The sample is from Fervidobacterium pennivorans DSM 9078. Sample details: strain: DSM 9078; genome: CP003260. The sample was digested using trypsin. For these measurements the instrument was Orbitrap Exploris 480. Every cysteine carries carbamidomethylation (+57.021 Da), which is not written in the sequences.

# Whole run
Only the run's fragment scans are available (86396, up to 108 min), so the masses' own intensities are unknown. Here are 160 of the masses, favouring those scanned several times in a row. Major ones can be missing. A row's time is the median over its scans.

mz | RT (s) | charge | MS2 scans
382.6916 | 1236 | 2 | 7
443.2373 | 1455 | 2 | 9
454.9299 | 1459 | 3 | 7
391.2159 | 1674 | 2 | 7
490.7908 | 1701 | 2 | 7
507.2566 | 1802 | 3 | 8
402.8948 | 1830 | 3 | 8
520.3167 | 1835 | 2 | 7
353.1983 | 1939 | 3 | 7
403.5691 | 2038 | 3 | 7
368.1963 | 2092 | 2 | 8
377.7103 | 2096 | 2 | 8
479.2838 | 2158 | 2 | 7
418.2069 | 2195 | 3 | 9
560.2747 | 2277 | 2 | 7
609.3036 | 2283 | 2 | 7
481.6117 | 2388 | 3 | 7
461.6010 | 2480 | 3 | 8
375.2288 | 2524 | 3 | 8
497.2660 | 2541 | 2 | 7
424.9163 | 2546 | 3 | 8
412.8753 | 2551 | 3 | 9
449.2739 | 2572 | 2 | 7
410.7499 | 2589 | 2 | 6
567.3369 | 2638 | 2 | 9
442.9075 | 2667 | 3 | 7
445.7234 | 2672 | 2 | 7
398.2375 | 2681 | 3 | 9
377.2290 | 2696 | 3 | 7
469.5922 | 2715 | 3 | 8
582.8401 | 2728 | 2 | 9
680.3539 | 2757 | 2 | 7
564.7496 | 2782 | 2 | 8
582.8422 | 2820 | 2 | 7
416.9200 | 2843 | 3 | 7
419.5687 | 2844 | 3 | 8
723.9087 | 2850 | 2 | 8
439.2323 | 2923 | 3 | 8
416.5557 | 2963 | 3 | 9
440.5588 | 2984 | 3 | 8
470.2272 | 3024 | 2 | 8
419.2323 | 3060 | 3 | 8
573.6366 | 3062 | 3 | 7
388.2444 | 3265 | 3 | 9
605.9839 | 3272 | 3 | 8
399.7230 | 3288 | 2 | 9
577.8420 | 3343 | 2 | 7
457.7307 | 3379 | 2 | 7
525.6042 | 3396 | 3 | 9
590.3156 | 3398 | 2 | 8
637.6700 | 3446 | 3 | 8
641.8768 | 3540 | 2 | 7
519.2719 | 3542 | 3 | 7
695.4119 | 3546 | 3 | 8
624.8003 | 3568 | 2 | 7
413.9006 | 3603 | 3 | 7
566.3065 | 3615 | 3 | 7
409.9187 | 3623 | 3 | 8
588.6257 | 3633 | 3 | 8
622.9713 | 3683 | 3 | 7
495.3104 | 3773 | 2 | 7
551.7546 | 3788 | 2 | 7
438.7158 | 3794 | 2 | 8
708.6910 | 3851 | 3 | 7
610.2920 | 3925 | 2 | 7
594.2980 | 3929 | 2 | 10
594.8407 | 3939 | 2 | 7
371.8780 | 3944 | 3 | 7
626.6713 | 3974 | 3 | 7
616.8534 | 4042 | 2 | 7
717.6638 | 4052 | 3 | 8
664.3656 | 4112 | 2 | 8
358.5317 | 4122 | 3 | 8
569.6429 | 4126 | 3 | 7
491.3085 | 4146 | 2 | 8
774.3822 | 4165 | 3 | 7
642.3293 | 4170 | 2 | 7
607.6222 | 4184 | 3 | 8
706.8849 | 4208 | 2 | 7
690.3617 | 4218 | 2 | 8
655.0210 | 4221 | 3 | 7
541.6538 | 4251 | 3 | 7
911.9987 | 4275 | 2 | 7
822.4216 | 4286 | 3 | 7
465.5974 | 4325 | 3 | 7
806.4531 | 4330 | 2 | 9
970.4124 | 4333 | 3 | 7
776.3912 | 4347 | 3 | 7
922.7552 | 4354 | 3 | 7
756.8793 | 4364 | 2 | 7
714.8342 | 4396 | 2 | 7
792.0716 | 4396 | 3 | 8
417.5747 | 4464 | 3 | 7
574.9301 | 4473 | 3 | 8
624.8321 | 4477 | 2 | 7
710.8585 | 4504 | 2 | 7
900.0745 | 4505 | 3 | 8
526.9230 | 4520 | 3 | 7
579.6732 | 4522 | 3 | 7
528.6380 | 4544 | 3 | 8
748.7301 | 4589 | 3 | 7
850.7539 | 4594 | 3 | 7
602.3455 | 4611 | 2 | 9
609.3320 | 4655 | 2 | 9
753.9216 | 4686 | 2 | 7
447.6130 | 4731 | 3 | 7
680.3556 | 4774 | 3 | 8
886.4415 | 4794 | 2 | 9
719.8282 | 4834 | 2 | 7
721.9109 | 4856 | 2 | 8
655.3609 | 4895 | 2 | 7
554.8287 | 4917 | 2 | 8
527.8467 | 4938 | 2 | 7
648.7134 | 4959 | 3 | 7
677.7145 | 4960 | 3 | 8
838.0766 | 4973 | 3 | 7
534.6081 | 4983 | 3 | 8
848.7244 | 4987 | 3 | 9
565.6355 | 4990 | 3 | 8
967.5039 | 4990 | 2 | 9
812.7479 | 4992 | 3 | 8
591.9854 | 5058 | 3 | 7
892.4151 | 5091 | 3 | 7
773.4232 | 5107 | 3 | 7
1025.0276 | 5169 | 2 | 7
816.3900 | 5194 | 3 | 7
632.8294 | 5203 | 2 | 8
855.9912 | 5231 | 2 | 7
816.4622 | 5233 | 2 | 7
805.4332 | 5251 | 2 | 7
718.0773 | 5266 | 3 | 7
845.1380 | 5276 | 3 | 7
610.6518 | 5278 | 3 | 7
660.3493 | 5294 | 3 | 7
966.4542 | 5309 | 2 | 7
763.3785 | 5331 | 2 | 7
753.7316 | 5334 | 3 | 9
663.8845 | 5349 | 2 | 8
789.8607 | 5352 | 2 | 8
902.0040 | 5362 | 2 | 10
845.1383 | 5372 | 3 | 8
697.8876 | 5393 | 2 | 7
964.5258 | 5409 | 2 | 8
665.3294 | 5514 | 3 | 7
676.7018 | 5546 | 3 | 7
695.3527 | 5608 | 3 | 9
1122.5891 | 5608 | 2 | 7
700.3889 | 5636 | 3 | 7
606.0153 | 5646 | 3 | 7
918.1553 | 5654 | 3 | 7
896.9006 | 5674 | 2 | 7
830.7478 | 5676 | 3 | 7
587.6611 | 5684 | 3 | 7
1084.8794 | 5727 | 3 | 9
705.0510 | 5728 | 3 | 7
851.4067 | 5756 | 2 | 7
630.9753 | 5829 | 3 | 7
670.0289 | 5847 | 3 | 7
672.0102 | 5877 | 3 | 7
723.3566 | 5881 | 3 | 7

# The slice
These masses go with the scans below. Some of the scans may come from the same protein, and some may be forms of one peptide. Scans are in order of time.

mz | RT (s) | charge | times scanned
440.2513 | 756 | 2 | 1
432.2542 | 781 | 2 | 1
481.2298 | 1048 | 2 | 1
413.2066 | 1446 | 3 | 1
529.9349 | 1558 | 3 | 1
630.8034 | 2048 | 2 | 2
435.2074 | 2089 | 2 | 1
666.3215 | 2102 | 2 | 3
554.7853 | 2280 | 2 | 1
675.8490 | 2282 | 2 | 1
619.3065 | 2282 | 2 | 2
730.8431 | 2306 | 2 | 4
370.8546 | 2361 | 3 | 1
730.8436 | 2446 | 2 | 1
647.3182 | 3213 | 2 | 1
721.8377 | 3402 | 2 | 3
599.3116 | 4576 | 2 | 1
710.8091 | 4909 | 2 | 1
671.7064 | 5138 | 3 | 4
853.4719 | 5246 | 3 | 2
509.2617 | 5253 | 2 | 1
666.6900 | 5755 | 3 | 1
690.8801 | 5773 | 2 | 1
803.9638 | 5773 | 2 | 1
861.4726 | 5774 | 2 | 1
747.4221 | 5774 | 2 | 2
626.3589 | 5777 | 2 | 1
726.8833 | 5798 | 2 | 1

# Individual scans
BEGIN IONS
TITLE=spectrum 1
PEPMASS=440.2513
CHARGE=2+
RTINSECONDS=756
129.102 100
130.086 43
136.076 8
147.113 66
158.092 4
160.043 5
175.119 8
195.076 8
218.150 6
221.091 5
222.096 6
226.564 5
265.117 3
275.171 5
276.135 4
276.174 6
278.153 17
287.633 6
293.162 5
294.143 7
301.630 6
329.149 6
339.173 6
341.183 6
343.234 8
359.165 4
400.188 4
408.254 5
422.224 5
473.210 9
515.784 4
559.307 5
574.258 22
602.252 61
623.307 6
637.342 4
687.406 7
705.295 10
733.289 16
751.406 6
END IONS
Peak annotations:
147.11: y1
623.31: y5
751.41: y6
129.10: y1-H2O
130.09: y1-NH3
343.23: y3-CH4SO
559.31: y5-CH4SO
687.41: y6-CH4SO
408.25: parent-CH4SO^2+
Rank 1: KKDTM(ox)IK - fairly high
Source protein: Transcriptional regulator with HTH domain and aminotransferase domain (Ferpe_0343, H9UAE1)

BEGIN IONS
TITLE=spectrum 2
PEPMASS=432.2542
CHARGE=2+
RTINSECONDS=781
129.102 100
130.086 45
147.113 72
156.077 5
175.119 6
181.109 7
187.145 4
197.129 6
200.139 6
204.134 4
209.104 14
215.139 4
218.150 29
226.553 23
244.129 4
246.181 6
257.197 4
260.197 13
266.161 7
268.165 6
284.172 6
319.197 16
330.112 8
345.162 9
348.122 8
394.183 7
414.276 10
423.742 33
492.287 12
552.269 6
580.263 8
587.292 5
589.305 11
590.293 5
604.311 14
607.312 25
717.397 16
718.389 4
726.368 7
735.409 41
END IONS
Against scan 1, the neutral mass is about 15.99 Da lighter. Recurring here: that scan's y1. Shifted by that mass: that scan's y5 to 607.31, y6 to 735.41.
Peak annotations:
147.11: y1
260.20: y2
492.29: y4
607.31: y5
735.41: y6
257.20: b2
604.31: b5
717.40: b6
129.10: y1-H2O
130.09: y1-NH3
589.31: y5-H2O
587.29: b5-NH3
423.74: parent-NH3^2+
244.13: KD internal
330.11: DTM-H2O internal
348.12: DTM internal
Rank 1: KKDTMIK - high
Source protein: Transcriptional regulator with HTH domain and aminotransferase domain (Ferpe_0343, H9UAE1)

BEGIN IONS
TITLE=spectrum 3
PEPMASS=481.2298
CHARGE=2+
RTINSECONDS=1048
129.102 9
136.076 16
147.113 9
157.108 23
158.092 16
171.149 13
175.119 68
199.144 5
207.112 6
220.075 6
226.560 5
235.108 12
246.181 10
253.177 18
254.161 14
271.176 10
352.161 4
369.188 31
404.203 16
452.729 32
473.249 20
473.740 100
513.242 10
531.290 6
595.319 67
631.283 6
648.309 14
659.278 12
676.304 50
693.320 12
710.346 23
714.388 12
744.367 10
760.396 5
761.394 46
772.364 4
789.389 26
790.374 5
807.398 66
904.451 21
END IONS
Peak annotations:
175.12: y1
714.39: y6
659.28: b6
157.11: y1-H2O
158.09: y1-NH3
220.08: a2
631.28: a6
Rank 1: CSPSLNQR - low
Source protein: Transcriptional regulator with HTH domain and aminotransferase domain (Ferpe_0343, H9UAE1), if the peptide is right

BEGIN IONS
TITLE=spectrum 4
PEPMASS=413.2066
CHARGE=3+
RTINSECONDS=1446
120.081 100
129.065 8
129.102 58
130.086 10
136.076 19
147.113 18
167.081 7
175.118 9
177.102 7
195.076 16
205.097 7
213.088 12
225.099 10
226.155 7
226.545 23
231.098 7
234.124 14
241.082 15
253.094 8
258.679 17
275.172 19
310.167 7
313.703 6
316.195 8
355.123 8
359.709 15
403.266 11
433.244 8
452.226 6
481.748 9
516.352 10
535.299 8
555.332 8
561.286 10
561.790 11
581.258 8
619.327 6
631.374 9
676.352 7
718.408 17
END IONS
Peak annotations:
147.11: y1
275.17: y3
403.27: y4
516.35: y5
258.68: y5^2+
631.37: y6
316.20: y6^2+
718.41: y7
359.71: y7^2+
433.24: y8^2+
129.10: y1-H2O
130.09: y1-NH3
481.75: y9-NH3^2+
241.08: b2-H2O
355.12: b3-H2O
231.10: a2
129.07: GA internal
120.08: immonium F
Rank 1: EENFSDIKGAK - high
Source protein: Transcriptional regulator with HTH domain and aminotransferase domain (Ferpe_0343, H9UAE1)

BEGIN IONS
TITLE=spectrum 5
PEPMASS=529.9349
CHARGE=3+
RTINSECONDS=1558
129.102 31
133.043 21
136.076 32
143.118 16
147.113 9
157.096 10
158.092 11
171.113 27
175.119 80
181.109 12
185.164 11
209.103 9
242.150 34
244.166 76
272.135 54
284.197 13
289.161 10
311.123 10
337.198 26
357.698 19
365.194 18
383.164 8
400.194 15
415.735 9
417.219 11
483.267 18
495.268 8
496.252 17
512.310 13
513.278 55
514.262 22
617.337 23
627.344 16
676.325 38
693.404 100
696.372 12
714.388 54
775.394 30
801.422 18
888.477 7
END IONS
Peak annotations:
175.12: y1
417.22: y3
617.34: y5
714.39: y6
357.70: y6^2+
801.42: y7
514.26: b5
627.34: b6
158.09: y1-NH3
400.19: y3-NH3
513.28: y4-NH3
696.37: y6-H2O
496.25: b5-H2O
133.04: immonium C(cam)
Rank 1: KQAADLCSPSLNQR - high
Source protein: Transcriptional regulator with HTH domain and aminotransferase domain (Ferpe_0343, H9UAE1)

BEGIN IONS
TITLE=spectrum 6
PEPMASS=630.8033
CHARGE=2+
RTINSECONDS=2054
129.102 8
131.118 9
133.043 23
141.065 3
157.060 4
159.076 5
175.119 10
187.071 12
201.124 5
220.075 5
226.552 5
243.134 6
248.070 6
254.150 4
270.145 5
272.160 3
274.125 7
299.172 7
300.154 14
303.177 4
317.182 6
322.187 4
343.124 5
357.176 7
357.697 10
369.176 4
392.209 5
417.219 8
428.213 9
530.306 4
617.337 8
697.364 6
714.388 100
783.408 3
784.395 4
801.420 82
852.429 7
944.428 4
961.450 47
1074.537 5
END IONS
Against scan 5, this peptide measures about 327.19 Da lighter. Shared peaks include scan 5's y1, y3, y5, y6, y6^2+ and y7. Moved by the same mass: scan 5's b5 to 187.07 (b2 here), b6 to 300.15 (b3 here).
Peak annotations:
175.12: y1
303.18: y2
417.22: y3
530.31: y4
617.34: y5
714.39: y6
357.70: y6^2+
801.42: y7
961.45: y8
1074.54: y9
187.07: b2
300.15: b3
697.36: y6-NH3
783.41: y7-H2O
784.40: y7-NH3
392.21: y7-H2O^2+
944.43: y8-NH3
159.08: a2
272.16: a3
201.12: SL internal
220.08: CS-CO internal
248.07: CS internal
133.04: immonium C(cam)
Rank 1: ADLCSPSLNQR - high
Source protein: Transcriptional regulator with HTH domain and aminotransferase domain (Ferpe_0343, H9UAE1)

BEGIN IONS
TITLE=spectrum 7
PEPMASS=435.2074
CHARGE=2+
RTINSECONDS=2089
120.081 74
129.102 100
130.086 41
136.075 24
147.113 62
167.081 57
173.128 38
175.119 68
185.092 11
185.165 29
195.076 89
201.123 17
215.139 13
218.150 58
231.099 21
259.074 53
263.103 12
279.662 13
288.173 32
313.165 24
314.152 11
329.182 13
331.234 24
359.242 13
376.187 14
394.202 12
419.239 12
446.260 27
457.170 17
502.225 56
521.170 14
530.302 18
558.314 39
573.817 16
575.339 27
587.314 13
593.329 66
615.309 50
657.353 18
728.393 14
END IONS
Peak annotations:
147.11: y1
218.15: y2
331.23: y3
446.26: y4
593.33: y5
129.10: y1-H2O
130.09: y1-NH3
201.12: y2-NH3
259.07: b2-H2O
521.17: b4-H2O
376.19: FDI internal
120.08: immonium F
Rank 1: EM(ox)FDIAK - high
Source protein: Transcriptional regulator with HTH domain and aminotransferase domain (Ferpe_0343, H9UAE1)

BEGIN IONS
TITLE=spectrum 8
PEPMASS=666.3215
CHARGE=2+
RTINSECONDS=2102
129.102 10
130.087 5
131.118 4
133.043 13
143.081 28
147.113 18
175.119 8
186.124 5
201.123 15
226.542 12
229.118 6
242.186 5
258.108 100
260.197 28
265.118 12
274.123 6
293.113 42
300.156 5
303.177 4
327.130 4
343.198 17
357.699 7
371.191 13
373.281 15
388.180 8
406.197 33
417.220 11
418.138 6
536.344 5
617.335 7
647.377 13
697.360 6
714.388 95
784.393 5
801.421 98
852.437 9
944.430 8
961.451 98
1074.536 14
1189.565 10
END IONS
Compared with scan 6, the neutral mass is about 71.04 Da heavier. Shared peaks include that scan's y2, y3, y5, y6, y6^2+, y7, y8 and y9. Shifted by that mass: that scan's b2 to 258.11 (b3 here), b3 to 371.19 (b4 here).
Peak annotations:
175.12: y1
303.18: y2
417.22: y3
617.34: y5
714.39: y6
357.70: y6^2+
801.42: y7
961.45: y8
1074.54: y9
1189.57: y10
143.08: b2
258.11: b3
371.19: b4
697.36: y6-NH3
784.39: y7-NH3
944.43: y8-NH3
343.20: a4
201.12: SL internal
229.12: DL internal
274.12: LC internal
300.16: ADL internal
133.04: immonium C(cam)
Rank 1: AADLCSPSLNQR - high
Source protein: Transcriptional regulator with HTH domain and aminotransferase domain (Ferpe_0343, H9UAE1)

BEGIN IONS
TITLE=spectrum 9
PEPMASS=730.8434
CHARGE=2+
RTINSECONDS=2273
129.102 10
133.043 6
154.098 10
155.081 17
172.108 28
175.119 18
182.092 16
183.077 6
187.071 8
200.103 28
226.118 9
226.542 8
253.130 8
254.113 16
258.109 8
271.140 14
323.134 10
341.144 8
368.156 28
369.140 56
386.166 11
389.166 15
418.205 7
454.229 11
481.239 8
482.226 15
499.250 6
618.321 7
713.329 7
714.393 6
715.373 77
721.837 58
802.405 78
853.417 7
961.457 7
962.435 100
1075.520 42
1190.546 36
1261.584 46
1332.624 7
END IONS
Peak annotations:
175.12: y1
418.21: y3
618.32: y5
715.37: y6
802.41: y7
962.44: y8
1075.52: y9
1190.55: y10
1261.58: y11
1332.62: y12
200.10: b2
271.14: b3
386.17: b4
499.25: b5
182.09: b2-H2O
183.08: b2-NH3
253.13: b3-H2O
254.11: b3-NH3
368.16: b4-H2O
369.14: b4-NH3
481.24: b5-H2O
482.23: b5-NH3
172.11: a2
721.84: parent-H2O^2+
187.07: AD internal
258.11: AAD internal
133.04: immonium C(cam)
Rank 1: QAADLCSPSLNQ(deam)R - fairly high or QAADLCSPSLN(deam)QR - very low
The peaks do not settle the modification site.
Source protein: Transcriptional regulator with HTH domain and aminotransferase domain (Ferpe_0343, H9UAE1)

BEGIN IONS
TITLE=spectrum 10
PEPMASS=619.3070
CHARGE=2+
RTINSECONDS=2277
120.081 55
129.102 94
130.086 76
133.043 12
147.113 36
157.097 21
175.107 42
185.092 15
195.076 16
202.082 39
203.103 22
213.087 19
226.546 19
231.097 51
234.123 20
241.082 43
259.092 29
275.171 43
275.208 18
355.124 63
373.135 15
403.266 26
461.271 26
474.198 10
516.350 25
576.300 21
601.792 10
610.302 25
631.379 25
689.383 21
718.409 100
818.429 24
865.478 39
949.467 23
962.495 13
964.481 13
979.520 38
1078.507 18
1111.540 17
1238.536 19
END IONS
Same neutral mass as scan 4, in a different charge state, but 14 min later. Recurring here: scan 4's y1, y3, y4, y5, y6 and y7.
Peak annotations:
147.11: y1
275.17: y3
403.27: y4
516.35: y5
631.38: y6
718.41: y7
865.48: y8
979.52: y9
259.09: b2
373.14: b3
129.10: y1-H2O
130.09: y1-NH3
962.50: y9-NH3
241.08: b2-H2O
355.12: b3-H2O
231.10: a2
610.30: parent-H2O^2+
120.08: immonium F
Rank 1: EENFSDIKGAK - high
Source protein: Transcriptional regulator with HTH domain and aminotransferase domain (Ferpe_0343, H9UAE1)

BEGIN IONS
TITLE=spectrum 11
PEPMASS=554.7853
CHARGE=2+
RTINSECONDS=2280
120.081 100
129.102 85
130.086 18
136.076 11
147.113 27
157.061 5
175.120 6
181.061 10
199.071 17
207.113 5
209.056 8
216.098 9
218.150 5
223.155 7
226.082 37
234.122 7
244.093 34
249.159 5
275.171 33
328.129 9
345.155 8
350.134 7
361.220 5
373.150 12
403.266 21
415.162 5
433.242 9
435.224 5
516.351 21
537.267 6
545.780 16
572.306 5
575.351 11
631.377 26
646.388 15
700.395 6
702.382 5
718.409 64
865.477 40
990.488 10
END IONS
Against scan 4, the neutral mass is about 129.04 Da lighter. Shared peaks include that scan's y1, y3, y4, y5, y6, y7 and y8^2+.
Peak annotations:
147.11: y1
218.15: y2
275.17: y3
403.27: y4
516.35: y5
631.38: y6
718.41: y7
865.48: y8
433.24: y8^2+
244.09: b2
129.10: y1-H2O
130.09: y1-NH3
700.40: y7-H2O
226.08: b2-H2O
373.15: b3-H2O
216.10: a2
545.78: parent-H2O^2+
350.13: FSD internal
120.08: immonium F
Rank 1: ENFSDIKGAK - high
Source protein: Transcriptional regulator with HTH domain and aminotransferase domain (Ferpe_0343, H9UAE1)

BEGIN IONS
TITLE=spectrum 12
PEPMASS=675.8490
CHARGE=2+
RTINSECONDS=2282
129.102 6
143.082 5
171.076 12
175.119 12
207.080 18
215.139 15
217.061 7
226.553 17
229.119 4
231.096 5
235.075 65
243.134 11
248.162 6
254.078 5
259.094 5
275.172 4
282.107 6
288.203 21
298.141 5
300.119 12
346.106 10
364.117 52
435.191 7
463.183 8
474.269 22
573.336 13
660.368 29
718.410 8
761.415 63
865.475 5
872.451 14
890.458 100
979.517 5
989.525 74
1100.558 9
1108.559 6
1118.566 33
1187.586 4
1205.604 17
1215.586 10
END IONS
Compared with scan 10, the neutral mass is about 113.08 Da heavier. Recurring here: that scan's y3, y7, y8 and y9.
Peak annotations:
275.17: y3
718.41: y7
865.48: y8
979.52: y9
1108.56: y10
243.13: b2
129.10: y1-H2O
215.14: a2
Rank 1: LEENFSDIKGAK - fairly high
Source protein: Transcriptional regulator with HTH domain and aminotransferase domain (Ferpe_0343, H9UAE1)

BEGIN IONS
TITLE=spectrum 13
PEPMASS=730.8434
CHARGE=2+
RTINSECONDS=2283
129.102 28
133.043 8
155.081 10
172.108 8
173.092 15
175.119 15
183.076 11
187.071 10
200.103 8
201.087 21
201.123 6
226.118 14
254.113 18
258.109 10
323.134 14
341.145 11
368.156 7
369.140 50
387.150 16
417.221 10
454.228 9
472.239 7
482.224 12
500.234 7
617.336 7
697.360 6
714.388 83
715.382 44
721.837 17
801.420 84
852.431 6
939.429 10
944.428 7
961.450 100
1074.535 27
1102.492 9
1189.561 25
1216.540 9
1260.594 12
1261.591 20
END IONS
Against scan 5, this peptide measures about 127.11 Da lighter. Recurring here: scan 5's y1, y3, y5, y6 and y7. Shifted by that mass: scan 5's b5 to 387.15 (b4 here), b6 to 500.23 (b5 here).
Peak annotations:
175.12: y1
417.22: y3
617.34: y5
714.39: y6
801.42: y7
961.45: y8
1074.54: y9
1189.56: y10
1260.59: y11
201.09: b2
387.15: b4
500.23: b5
697.36: y6-NH3
944.43: y8-NH3
183.08: b2-H2O
254.11: b3-H2O
369.14: b4-H2O
482.22: b5-H2O
173.09: a2
472.24: a5
721.84: parent-H2O^2+
187.07: AD internal
201.12: SL internal
258.11: AAD internal
133.04: immonium C(cam)
Rank 1: Q(deam)AADLCSPSLNQR - high
Source protein: Transcriptional regulator with HTH domain and aminotransferase domain (Ferpe_0343, H9UAE1)

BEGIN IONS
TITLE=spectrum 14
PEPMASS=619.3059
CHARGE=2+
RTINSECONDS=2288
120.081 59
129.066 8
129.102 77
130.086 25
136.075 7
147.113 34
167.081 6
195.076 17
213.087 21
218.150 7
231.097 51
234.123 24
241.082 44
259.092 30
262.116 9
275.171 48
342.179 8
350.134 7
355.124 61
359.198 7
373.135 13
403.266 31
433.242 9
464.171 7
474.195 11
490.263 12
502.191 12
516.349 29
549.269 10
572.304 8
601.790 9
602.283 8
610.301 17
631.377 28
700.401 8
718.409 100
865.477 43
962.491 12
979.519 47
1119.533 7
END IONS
The same neutral mass as scan 4, in a different charge state, but 14 min later. Recurring here: scan 4's y1, y3, y4, y5, y6, y7 and y8^2+.
Peak annotations:
147.11: y1
218.15: y2
275.17: y3
403.27: y4
516.35: y5
631.38: y6
718.41: y7
865.48: y8
433.24: y8^2+
979.52: y9
490.26: y9^2+
259.09: b2
373.14: b3
129.10: y1-H2O
130.09: y1-NH3
700.40: y7-H2O
962.49: y9-NH3
241.08: b2-H2O
355.12: b3-H2O
502.19: b4-H2O
231.10: a2
610.30: parent-H2O^2+
129.07: GA internal
234.12: NF-CO internal
262.12: NF internal
350.13: FSD internal
120.08: immonium F
Rank 1: EENFSDIKGAK - high
Source protein: Transcriptional regulator with HTH domain and aminotransferase domain (Ferpe_0343, H9UAE1)

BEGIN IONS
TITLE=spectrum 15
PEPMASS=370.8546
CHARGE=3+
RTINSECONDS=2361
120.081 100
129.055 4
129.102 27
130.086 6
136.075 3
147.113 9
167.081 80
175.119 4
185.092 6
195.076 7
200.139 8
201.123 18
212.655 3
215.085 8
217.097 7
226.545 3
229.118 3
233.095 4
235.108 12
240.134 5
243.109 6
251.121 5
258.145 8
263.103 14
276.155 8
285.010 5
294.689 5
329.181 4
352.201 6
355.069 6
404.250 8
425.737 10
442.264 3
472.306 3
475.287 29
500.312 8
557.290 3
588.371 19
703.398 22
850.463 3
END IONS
Peak annotations:
147.11: y1
276.16: y2
404.25: y3
475.29: y4
588.37: y5
294.69: y5^2+
703.40: y6
352.20: y6^2+
850.46: y7
425.74: y7^2+
129.10: y1-H2O
130.09: y1-NH3
258.15: y2-H2O
233.10: a2
200.14: AK internal
201.12: DI-CO internal
229.12: DI internal
235.11: FD-CO internal
263.10: FD internal
329.18: AKE internal
442.26: IAKE internal
120.08: immonium F
Rank 1: EMFDIAKEK - high
Source protein: Transcriptional regulator with HTH domain and aminotransferase domain (Ferpe_0343, H9UAE1)

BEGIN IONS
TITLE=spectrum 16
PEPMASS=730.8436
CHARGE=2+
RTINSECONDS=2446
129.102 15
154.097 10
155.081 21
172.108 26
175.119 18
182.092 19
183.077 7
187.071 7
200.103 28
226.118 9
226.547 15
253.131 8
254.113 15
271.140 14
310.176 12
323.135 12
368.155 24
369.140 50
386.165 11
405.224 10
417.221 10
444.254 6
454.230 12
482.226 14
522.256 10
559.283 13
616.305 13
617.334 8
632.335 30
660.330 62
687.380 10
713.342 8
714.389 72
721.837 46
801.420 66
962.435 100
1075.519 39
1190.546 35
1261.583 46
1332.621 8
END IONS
Peak annotations: no ion series assigned
Rank 1: not identified

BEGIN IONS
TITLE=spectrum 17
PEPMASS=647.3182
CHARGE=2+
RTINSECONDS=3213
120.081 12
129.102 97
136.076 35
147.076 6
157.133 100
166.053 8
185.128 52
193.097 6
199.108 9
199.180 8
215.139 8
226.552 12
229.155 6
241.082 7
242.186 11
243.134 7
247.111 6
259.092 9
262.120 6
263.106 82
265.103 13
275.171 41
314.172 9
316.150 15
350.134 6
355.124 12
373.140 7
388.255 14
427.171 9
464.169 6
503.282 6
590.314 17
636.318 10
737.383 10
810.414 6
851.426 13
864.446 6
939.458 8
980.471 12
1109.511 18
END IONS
Peak annotations:
147.08: y2
275.17: y3
388.26: y4
503.28: y5
590.31: y6
737.38: y7
851.43: y8
980.47: y9
1109.51: y10
185.13: b2
314.17: b3
157.13: a2
215.14: LE-CO internal
241.08: EE-H2O internal
242.19: IK internal
243.13: LE internal
259.09: EE internal
262.12: NF internal
316.15: SDI internal
350.13: FSD internal
120.08: immonium F
Rank 1: ALEENFSDIKGA - high
Source protein: Transcriptional regulator with HTH domain and aminotransferase domain (Ferpe_0343, H9UAE1)

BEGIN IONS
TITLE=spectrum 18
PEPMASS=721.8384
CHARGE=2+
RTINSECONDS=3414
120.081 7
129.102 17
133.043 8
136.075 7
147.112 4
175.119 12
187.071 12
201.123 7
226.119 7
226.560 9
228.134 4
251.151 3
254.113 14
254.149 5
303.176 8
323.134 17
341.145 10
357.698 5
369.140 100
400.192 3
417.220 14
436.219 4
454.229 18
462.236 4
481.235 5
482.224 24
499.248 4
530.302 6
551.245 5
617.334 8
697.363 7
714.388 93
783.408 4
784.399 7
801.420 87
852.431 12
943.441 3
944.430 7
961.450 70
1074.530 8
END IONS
Against scan 13, the neutral mass is about 18.01 Da lighter. Shared peaks include that scan's y1, y3, y5, y6, y7, y8 and y9. Shifted by that mass: scan 13's b4 to 369.14, b5 to 482.22.
Peak annotations:
175.12: y1
303.18: y2
417.22: y3
530.30: y4
617.33: y5
714.39: y6
357.70: y6^2+
801.42: y7
961.45: y8
1074.53: y9
254.11: b3
369.14: b4
482.22: b5
400.19: y3-NH3
697.36: y6-NH3
783.41: y7-H2O
784.40: y7-NH3
943.44: y8-H2O
944.43: y8-NH3
226.12: a3
341.15: a4
454.23: a5
187.07: AD internal
201.12: SL internal
228.13: LN internal
133.04: immonium C(cam)
Rank 1: (pyro)-QAADLCSPSLNQR - high
Source protein: Transcriptional regulator with HTH domain and aminotransferase domain (Ferpe_0343, H9UAE1)

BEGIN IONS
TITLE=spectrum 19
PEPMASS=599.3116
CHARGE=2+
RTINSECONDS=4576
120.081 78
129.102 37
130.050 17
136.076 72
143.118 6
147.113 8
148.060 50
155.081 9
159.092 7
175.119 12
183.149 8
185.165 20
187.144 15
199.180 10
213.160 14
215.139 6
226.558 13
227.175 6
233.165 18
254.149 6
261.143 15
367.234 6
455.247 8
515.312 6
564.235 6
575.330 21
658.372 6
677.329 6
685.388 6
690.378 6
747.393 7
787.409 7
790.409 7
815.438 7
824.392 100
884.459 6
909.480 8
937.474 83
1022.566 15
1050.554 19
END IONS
Peak annotations:
148.06: y1
261.14: y2
824.39: b6
937.47: b7
1050.55: b8
130.05: y1-H2O
790.41: y6-H2O
233.17: a2
909.48: a7
1022.57: a8
199.18: LL-CO internal
227.18: LL internal
564.24: ERYD internal
120.08: immonium F
136.08: immonium Y
Rank 1: FLERYDLLE - very low
Source protein: Transcriptional regulator with HTH domain and aminotransferase domain (Ferpe_0343, H9UAE1), if the peptide is right

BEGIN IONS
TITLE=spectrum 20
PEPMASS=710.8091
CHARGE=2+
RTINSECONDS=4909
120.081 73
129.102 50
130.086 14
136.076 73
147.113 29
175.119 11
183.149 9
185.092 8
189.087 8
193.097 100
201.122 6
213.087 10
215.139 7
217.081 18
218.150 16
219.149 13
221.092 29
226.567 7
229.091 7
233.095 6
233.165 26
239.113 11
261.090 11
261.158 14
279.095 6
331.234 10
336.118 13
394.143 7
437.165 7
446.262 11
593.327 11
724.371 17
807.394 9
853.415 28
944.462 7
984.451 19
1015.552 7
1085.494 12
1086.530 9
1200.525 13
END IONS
Against scan 7, this peptide measures about 551.20 Da heavier. Recurring here: that scan's y1, y2, y3, y4 and y5.
Peak annotations:
147.11: y1
218.15: y2
331.23: y3
446.26: y4
593.33: y5
724.37: y6
853.42: y7
984.45: y8
1085.49: y9
1200.53: y10
221.09: b2
336.12: b3
437.17: b4
129.10: y1-H2O
130.09: y1-NH3
201.12: y2-NH3
193.10: a2
189.09: DT-CO internal
217.08: DT internal
233.10: TM internal
261.09: ME internal
279.10: YD internal
394.14: MFD internal
120.08: immonium F
136.08: immonium Y
Rank 1: GYDTMEMFDIAK - high
Source protein: Transcriptional regulator with HTH domain and aminotransferase domain (Ferpe_0343, H9UAE1)

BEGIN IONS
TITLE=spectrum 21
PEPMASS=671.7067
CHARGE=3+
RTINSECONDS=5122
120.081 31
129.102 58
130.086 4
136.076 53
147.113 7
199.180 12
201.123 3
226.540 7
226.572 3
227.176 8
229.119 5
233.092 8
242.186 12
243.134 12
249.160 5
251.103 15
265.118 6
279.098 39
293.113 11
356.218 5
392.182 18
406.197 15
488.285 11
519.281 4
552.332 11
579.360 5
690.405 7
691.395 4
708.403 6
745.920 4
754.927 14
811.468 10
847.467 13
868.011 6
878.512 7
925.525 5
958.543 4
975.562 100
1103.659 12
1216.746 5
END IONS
Peak annotations:
147.11: y1
579.36: y4
708.40: y5
878.51: y7
975.56: y8
488.29: y8^2+
1103.66: y9
552.33: y9^2+
1216.75: y10
690.41: y11^2+
754.93: y12^2+
811.47: y13^2+
868.01: y14^2+
925.53: y15^2+
279.10: b2
392.18: b3
129.10: y1-H2O
130.09: y1-NH3
958.54: y8-NH3
745.92: y12-H2O^2+
251.10: a2
199.18: LL-CO internal
201.12: DL-CO internal
227.18: LL internal
229.12: DL internal
242.19: LK internal
243.13: LE internal
265.12: EY-CO internal
293.11: EY internal
356.22: LLE internal
406.20: LEY internal
519.28: LLEY internal
136.08: immonium Y
Rank 1: YDLLEYLKPGIELYRK - high
Source protein: Transcriptional regulator with HTH domain and aminotransferase domain (Ferpe_0343, H9UAE1)

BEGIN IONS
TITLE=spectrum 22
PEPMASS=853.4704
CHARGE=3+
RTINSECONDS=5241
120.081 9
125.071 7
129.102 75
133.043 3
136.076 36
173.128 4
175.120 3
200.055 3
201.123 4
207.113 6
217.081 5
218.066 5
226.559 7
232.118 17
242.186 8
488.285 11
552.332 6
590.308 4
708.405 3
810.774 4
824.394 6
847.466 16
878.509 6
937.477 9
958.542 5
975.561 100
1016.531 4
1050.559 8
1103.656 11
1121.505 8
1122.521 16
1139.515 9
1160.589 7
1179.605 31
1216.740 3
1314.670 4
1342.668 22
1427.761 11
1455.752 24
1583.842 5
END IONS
Against scan 21, the neutral mass is about 545.29 Da heavier. Shared peaks include that scan's y5, y7, y8, y8^2+, y9, y9^2+ and y10. Moved by the same mass: scan 21's b2 to 824.39 (b6 here), b3 to 937.48 (b7 here).
Peak annotations:
708.41: y5
878.51: y7
975.56: y8
488.29: y8^2+
1103.66: y9
552.33: y9^2+
1216.74: y10
824.39: b6
937.48: b7
1050.56: b8
1179.61: b9
590.31: b9^2+
1342.67: b10
1455.75: b11
1583.84: b12
129.10: y1-H2O
958.54: y8-NH3
1314.67: a10
1427.76: a11
847.47: parent-H2O^3+
242.19: LK internal
120.08: immonium F
136.08: immonium Y
Rank 1: FLERYDLLEYLKPGIELYRK - fairly high
Source protein: Transcriptional regulator with HTH domain and aminotransferase domain (Ferpe_0343, H9UAE1)

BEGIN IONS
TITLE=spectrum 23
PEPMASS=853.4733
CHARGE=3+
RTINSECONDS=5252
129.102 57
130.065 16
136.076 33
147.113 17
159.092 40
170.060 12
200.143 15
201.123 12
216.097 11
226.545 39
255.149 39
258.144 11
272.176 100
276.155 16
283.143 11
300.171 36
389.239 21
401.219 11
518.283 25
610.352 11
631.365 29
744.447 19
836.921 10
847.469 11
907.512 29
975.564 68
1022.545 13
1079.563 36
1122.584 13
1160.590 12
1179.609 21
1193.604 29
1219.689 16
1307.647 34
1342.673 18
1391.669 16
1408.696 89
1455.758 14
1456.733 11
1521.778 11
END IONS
The same precursor as scan 22 and at about the same time. Recurring here: scan 22's b9, b10, b11 and y8.
Peak annotations:
147.11: y1
975.56: y8
1179.61: b9
1342.67: b10
1455.76: b11
129.10: y1-H2O
847.47: parent-H2O^3+
136.08: immonium Y
Rank 1: FLERYDLLEYLKPGIELYRK - fairly high
Source protein: Transcriptional regulator with HTH domain and aminotransferase domain (Ferpe_0343, H9UAE1)
Apparently also in the isolation window: WLTNNGDYLLELEK, charge 2, m/z 854.43; its peaks: y2 276.16, b2 300.17, y3 389.24, b3 401.22, y4 518.28, y5 631.37, y7 907.51, y8 1022.55, y9 1079.56, y10 1193.60, y11 1307.65, y12 1408.70, y13 1521.78

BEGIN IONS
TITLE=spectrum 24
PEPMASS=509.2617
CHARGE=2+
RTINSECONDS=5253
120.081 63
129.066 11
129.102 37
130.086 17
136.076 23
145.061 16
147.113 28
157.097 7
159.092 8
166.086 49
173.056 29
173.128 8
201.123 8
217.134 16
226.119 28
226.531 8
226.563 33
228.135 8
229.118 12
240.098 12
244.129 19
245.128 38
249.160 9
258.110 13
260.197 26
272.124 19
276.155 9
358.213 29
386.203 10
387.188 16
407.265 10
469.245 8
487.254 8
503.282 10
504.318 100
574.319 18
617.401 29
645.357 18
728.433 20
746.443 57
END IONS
Peak annotations:
166.09: y1
120.08: immonium F
159.09: immonium W
Rank 1: WVNPQGGLF - low
Source protein: Transcriptional regulator with HTH domain and aminotransferase domain (Ferpe_0343, H9UAE1), if the peptide is right

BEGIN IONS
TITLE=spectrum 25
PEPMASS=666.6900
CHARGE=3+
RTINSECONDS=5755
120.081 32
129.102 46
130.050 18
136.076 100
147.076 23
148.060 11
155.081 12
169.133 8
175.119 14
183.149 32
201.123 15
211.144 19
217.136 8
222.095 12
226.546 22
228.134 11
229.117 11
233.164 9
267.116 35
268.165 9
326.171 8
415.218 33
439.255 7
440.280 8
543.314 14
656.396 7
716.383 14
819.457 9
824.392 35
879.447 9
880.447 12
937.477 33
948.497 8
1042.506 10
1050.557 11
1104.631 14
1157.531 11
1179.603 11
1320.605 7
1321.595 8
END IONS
Against scan 22, this peptide measures about 560.34 Da lighter. The peaks in common include scan 22's b6, b7, b8 and b9. Moved by the same mass: scan 22's y5 to 148.06 (y1 here), y8 to 415.22 (y4 here), y9 to 543.31 (y5 here), y10 to 656.40 (y6 here).
Peak annotations:
148.06: y1
415.22: y4
543.31: y5
656.40: y6
819.46: y7
948.50: y8
824.39: b6
937.48: b7
1050.56: b8
1179.60: b9
130.05: y1-H2O
233.16: a2
155.08: PG internal
201.12: DL-CO internal
229.12: DL internal
268.17: PGI internal
120.08: immonium F
136.08: immonium Y
Rank 1: FLERYDLLEYLKPGIE - high
Source protein: Transcriptional regulator with HTH domain and aminotransferase domain (Ferpe_0343, H9UAE1)

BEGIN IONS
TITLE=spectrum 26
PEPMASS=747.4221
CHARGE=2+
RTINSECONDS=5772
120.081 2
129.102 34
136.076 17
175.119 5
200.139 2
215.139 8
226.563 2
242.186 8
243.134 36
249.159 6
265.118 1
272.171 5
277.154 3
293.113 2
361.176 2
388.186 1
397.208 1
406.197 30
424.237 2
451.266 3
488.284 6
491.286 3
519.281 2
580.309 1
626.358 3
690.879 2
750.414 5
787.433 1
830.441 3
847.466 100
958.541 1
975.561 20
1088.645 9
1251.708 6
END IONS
Peak annotations:
175.12: y1
451.27: y3
580.31: y4
750.41: y6
847.47: y7
424.24: y7^2+
975.56: y8
488.28: y8^2+
1088.65: y9
1251.71: y10
626.36: y10^2+
690.88: y11^2+
243.13: b2
406.20: b3
519.28: b4
830.44: y7-NH3
958.54: y8-NH3
388.19: b3-H2O
215.14: a2
491.29: a4
242.19: LK internal
249.16: YL-CO internal
265.12: EY-CO internal
277.15: YL internal
293.11: EY internal
397.21: PGIE internal
136.08: immonium Y
Rank 1: LEYLKPGIELYR - high
Source protein: Transcriptional regulator with HTH domain and aminotransferase domain (Ferpe_0343, H9UAE1)

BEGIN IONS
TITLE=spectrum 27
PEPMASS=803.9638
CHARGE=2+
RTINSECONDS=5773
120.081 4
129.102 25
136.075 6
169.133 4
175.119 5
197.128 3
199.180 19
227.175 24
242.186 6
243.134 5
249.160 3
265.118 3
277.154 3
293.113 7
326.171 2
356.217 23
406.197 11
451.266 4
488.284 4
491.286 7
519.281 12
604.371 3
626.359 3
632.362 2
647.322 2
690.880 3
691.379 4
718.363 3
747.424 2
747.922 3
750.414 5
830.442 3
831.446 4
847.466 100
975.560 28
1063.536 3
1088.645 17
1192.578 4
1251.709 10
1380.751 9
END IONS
Relative to scan 26, this peptide measures about 113.08 Da heavier. The peaks in common include scan 26's y6, y7, y8, y8^2+, y9, y10, y10^2+ and y11^2+. Shifted by that mass: scan 26's b2 to 356.22 (b3 here), b3 to 519.28 (b4 here), b4 to 632.36 (b5 here).
Peak annotations:
175.12: y1
451.27: y3
750.41: y6
847.47: y7
975.56: y8
488.28: y8^2+
1088.65: y9
1251.71: y10
626.36: y10^2+
1380.75: y11
690.88: y11^2+
747.42: y12^2+
227.18: b2
356.22: b3
519.28: b4
632.36: b5
830.44: y7-NH3
199.18: a2
491.29: a4
604.37: a5
242.19: LK internal
243.13: LE internal
249.16: YL-CO internal
265.12: EY-CO internal
277.15: YL internal
293.11: EY internal
406.20: LEY internal
136.08: immonium Y
691.38: y11^2+ 13C
747.92: y12^2+ 13C
Rank 1: LLEYLKPGIELYR - high
Source protein: Transcriptional regulator with HTH domain and aminotransferase domain (Ferpe_0343, H9UAE1)

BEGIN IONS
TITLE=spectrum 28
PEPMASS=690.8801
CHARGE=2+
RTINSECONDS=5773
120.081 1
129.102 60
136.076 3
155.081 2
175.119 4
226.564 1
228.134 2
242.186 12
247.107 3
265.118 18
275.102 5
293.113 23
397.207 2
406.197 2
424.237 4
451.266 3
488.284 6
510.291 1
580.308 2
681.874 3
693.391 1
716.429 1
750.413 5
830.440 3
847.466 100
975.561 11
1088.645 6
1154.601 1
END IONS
Compared with scan 26, the neutral mass is about 113.08 Da lighter. Recurring here: that scan's y3, y4, y6, y7, y7^2+, y8, y8^2+ and y9. Moved by the same mass: that scan's b3 to 293.11 (b2 here), b4 to 406.20 (b3 here).
Peak annotations:
175.12: y1
451.27: y3
580.31: y4
693.39: y5
750.41: y6
847.47: y7
424.24: y7^2+
975.56: y8
488.28: y8^2+
1088.65: y9
293.11: b2
406.20: b3
830.44: y7-NH3
275.10: b2-H2O
265.12: a2
681.87: parent-H2O^2+
155.08: PG internal
242.19: LK internal
397.21: PGIE internal
510.29: PGIEL internal
136.08: immonium Y
Rank 1: EYLKPGIELYR - high
Source protein: Transcriptional regulator with HTH domain and aminotransferase domain (Ferpe_0343, H9UAE1)

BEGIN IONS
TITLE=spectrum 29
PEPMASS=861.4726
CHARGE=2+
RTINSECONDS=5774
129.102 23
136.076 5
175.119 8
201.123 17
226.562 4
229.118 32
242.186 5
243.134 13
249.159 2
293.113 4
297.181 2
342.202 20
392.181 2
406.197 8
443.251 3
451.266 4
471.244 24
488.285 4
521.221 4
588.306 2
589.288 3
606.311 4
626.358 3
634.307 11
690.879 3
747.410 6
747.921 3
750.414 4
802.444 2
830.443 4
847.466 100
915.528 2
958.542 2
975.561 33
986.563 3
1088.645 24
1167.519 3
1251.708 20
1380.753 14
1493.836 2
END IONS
Relative to scan 27, the neutral mass is about 115.02 Da heavier. Recurring here: that scan's y7, y8, y8^2+, y9, y10, y10^2+, y11 and y11^2+. Moved by the same mass: scan 27's b2 to 342.20 (b3 here), b3 to 471.24 (b4 here), b4 to 634.31 (b5 here).
Peak annotations:
175.12: y1
451.27: y3
750.41: y6
847.47: y7
975.56: y8
488.29: y8^2+
1088.65: y9
1251.71: y10
626.36: y10^2+
1380.75: y11
690.88: y11^2+
1493.84: y12
229.12: b2
342.20: b3
471.24: b4
634.31: b5
830.44: y7-NH3
958.54: y8-NH3
201.12: a2
443.25: a4
606.31: a5
242.19: LK internal
243.13: LE internal
293.11: EY internal
406.20: LEY internal
136.08: immonium Y
Rank 1: DLLEYLKPGIELYR - fairly high
Source protein: Transcriptional regulator with HTH domain and aminotransferase domain (Ferpe_0343, H9UAE1)

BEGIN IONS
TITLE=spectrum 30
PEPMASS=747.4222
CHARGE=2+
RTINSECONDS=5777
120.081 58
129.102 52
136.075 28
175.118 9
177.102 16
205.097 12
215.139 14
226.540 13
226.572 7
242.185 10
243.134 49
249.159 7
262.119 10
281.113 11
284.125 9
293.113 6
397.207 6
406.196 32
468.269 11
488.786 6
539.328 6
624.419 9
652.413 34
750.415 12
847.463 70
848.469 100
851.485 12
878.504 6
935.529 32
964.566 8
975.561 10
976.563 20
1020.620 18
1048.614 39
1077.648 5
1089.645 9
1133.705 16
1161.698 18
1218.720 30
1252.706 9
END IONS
Same precursor as scan 26 and at about the same time. Shared peaks include scan 26's b2, b3, y1, y6, y7 and y8.
Peak annotations:
175.12: y1
750.42: y6
847.46: y7
975.56: y8
243.13: b2
406.20: b3
215.14: a2
397.21: PGIE internal
136.08: immonium Y
Rank 1: LEYLKPGIELYR - high
Source protein: Transcriptional regulator with HTH domain and aminotransferase domain (Ferpe_0343, H9UAE1)

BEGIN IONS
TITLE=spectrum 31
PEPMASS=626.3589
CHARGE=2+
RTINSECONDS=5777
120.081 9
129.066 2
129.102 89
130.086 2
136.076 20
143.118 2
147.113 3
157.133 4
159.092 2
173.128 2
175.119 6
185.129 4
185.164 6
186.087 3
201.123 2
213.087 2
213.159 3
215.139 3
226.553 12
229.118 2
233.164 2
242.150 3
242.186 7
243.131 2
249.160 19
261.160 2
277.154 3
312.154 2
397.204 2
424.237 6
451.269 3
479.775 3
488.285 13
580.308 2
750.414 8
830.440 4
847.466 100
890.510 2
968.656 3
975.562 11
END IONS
Compared with scan 28, the neutral mass is about 129.04 Da lighter. The peaks in common include scan 28's y1, y3, y4, y6, y7, y7^2+, y8 and y8^2+. Moved by the same mass: scan 28's b3 to 277.15 (b2 here).
Peak annotations:
175.12: y1
451.27: y3
580.31: y4
750.41: y6
847.47: y7
424.24: y7^2+
975.56: y8
488.29: y8^2+
277.15: b2
830.44: y7-NH3
479.78: y8-NH3^2+
249.16: a2
242.19: LK internal
136.08: immonium Y
Rank 1: YLKPGIELYR - high
Source protein: Transcriptional regulator with HTH domain and aminotransferase domain (Ferpe_0343, H9UAE1)

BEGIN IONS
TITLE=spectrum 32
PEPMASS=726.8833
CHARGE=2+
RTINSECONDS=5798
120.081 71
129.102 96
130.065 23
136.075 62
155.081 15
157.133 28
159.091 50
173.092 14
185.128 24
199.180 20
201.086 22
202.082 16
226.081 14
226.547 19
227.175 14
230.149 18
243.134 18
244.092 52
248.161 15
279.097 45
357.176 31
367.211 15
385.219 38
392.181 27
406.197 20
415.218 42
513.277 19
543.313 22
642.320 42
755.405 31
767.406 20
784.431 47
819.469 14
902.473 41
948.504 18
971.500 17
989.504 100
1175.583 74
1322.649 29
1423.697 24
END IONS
Compared with scan 25, the neutral mass is about 545.30 Da lighter. Shared peaks include that scan's y4, y5 and y8. Shifted by that mass: that scan's b6 to 279.10 (b2 here), b7 to 392.18 (b3 here).
Peak annotations:
415.22: y4
543.31: y5
948.50: y8
279.10: b2
392.18: b3
243.13: y2-H2O
406.20: LEY internal
136.08: immonium Y
Rank 1: YDLLEYLKPGIE - high
Source protein: Transcriptional regulator with HTH domain and aminotransferase domain (Ferpe_0343, H9UAE1)

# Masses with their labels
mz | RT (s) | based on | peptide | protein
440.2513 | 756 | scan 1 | KKDTM(ox)IK | Transcriptional regulator with HTH domain and aminotransferase domain (H9UAE1)
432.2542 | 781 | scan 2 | KKDTMIK | Transcriptional regulator with HTH domain and aminotransferase domain (H9UAE1)
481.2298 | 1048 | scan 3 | CSPSLNQR (uncertain) | Transcriptional regulator with HTH domain and aminotransferase domain (H9UAE1), if the peptide is right
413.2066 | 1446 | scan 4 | EENFSDIKGAK | Transcriptional regulator with HTH domain and aminotransferase domain (H9UAE1)
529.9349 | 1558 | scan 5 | KQAADLCSPSLNQR | Transcriptional regulator with HTH domain and aminotransferase domain (H9UAE1)
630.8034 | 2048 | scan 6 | ADLCSPSLNQR | Transcriptional regulator with HTH domain and aminotransferase domain (H9UAE1)
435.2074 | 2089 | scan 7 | EM(ox)FDIAK | Transcriptional regulator with HTH domain and aminotransferase domain (H9UAE1)
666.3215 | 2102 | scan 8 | AADLCSPSLNQR | Transcriptional regulator with HTH domain and aminotransferase domain (H9UAE1)
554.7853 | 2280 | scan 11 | ENFSDIKGAK | Transcriptional regulator with HTH domain and aminotransferase domain (H9UAE1)
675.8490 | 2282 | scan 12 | LEENFSDIKGAK | Transcriptional regulator with HTH domain and aminotransferase domain (H9UAE1)
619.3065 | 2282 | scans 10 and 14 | EENFSDIKGAK | Transcriptional regulator with HTH domain and aminotransferase domain (H9UAE1)
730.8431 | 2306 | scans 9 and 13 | Q(deam)AADLCSPSLNQR | Transcriptional regulator with HTH domain and aminotransferase domain (H9UAE1)
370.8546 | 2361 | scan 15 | EMFDIAKEK | Transcriptional regulator with HTH domain and aminotransferase domain (H9UAE1)
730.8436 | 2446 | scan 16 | unlabelled | -
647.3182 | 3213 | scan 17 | ALEENFSDIKGA | Transcriptional regulator with HTH domain and aminotransferase domain (H9UAE1)
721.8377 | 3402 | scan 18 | (pyro)-QAADLCSPSLNQR | Transcriptional regulator with HTH domain and aminotransferase domain (H9UAE1)
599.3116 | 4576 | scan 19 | FLERYDLLE (only a guess) | Transcriptional regulator with HTH domain and aminotransferase domain (H9UAE1), if the peptide is right
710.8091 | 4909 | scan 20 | GYDTMEMFDIAK | Transcriptional regulator with HTH domain and aminotransferase domain (H9UAE1)
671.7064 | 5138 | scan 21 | YDLLEYLKPGIELYRK | Transcriptional regulator with HTH domain and aminotransferase domain (H9UAE1)
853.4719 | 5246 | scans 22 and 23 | FLERYDLLEYLKPGIELYRK | Transcriptional regulator with HTH domain and aminotransferase domain (H9UAE1)
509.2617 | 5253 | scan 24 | WVNPQGGLF (only a guess) | Transcriptional regulator with HTH domain and aminotransferase domain (H9UAE1), if the peptide is right
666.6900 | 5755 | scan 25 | FLERYDLLEYLKPGIE | Transcriptional regulator with HTH domain and aminotransferase domain (H9UAE1)
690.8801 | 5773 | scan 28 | EYLKPGIELYR | Transcriptional regulator with HTH domain and aminotransferase domain (H9UAE1)
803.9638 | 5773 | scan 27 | LLEYLKPGIELYR | Transcriptional regulator with HTH domain and aminotransferase domain (H9UAE1)
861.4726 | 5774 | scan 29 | DLLEYLKPGIELYR | Transcriptional regulator with HTH domain and aminotransferase domain (H9UAE1)
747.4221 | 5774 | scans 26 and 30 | LEYLKPGIELYR | Transcriptional regulator with HTH domain and aminotransferase domain (H9UAE1)
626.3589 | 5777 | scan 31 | YLKPGIELYR | Transcriptional regulator with HTH domain and aminotransferase domain (H9UAE1)
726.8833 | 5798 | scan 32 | YDLLEYLKPGIE | Transcriptional regulator with HTH domain and aminotransferase domain (H9UAE1)

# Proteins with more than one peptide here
- Scans 1, 2, 4, 5, 6, 7, 8, 9, 10, 11, 12, 13, 14, 15, 17, 18, 20, 21, 22, 23, 25, 26, 27, 28, 29, 30, 31 and 32: 21 peptides of Transcriptional regulator with HTH domain and aminotransferase domain (Ferpe_0343, H9UAE1). These scans cover residues 271-284, 289-328 and 345-358 of its 411 residues. Scans 3, 19 and 24 may belong here too.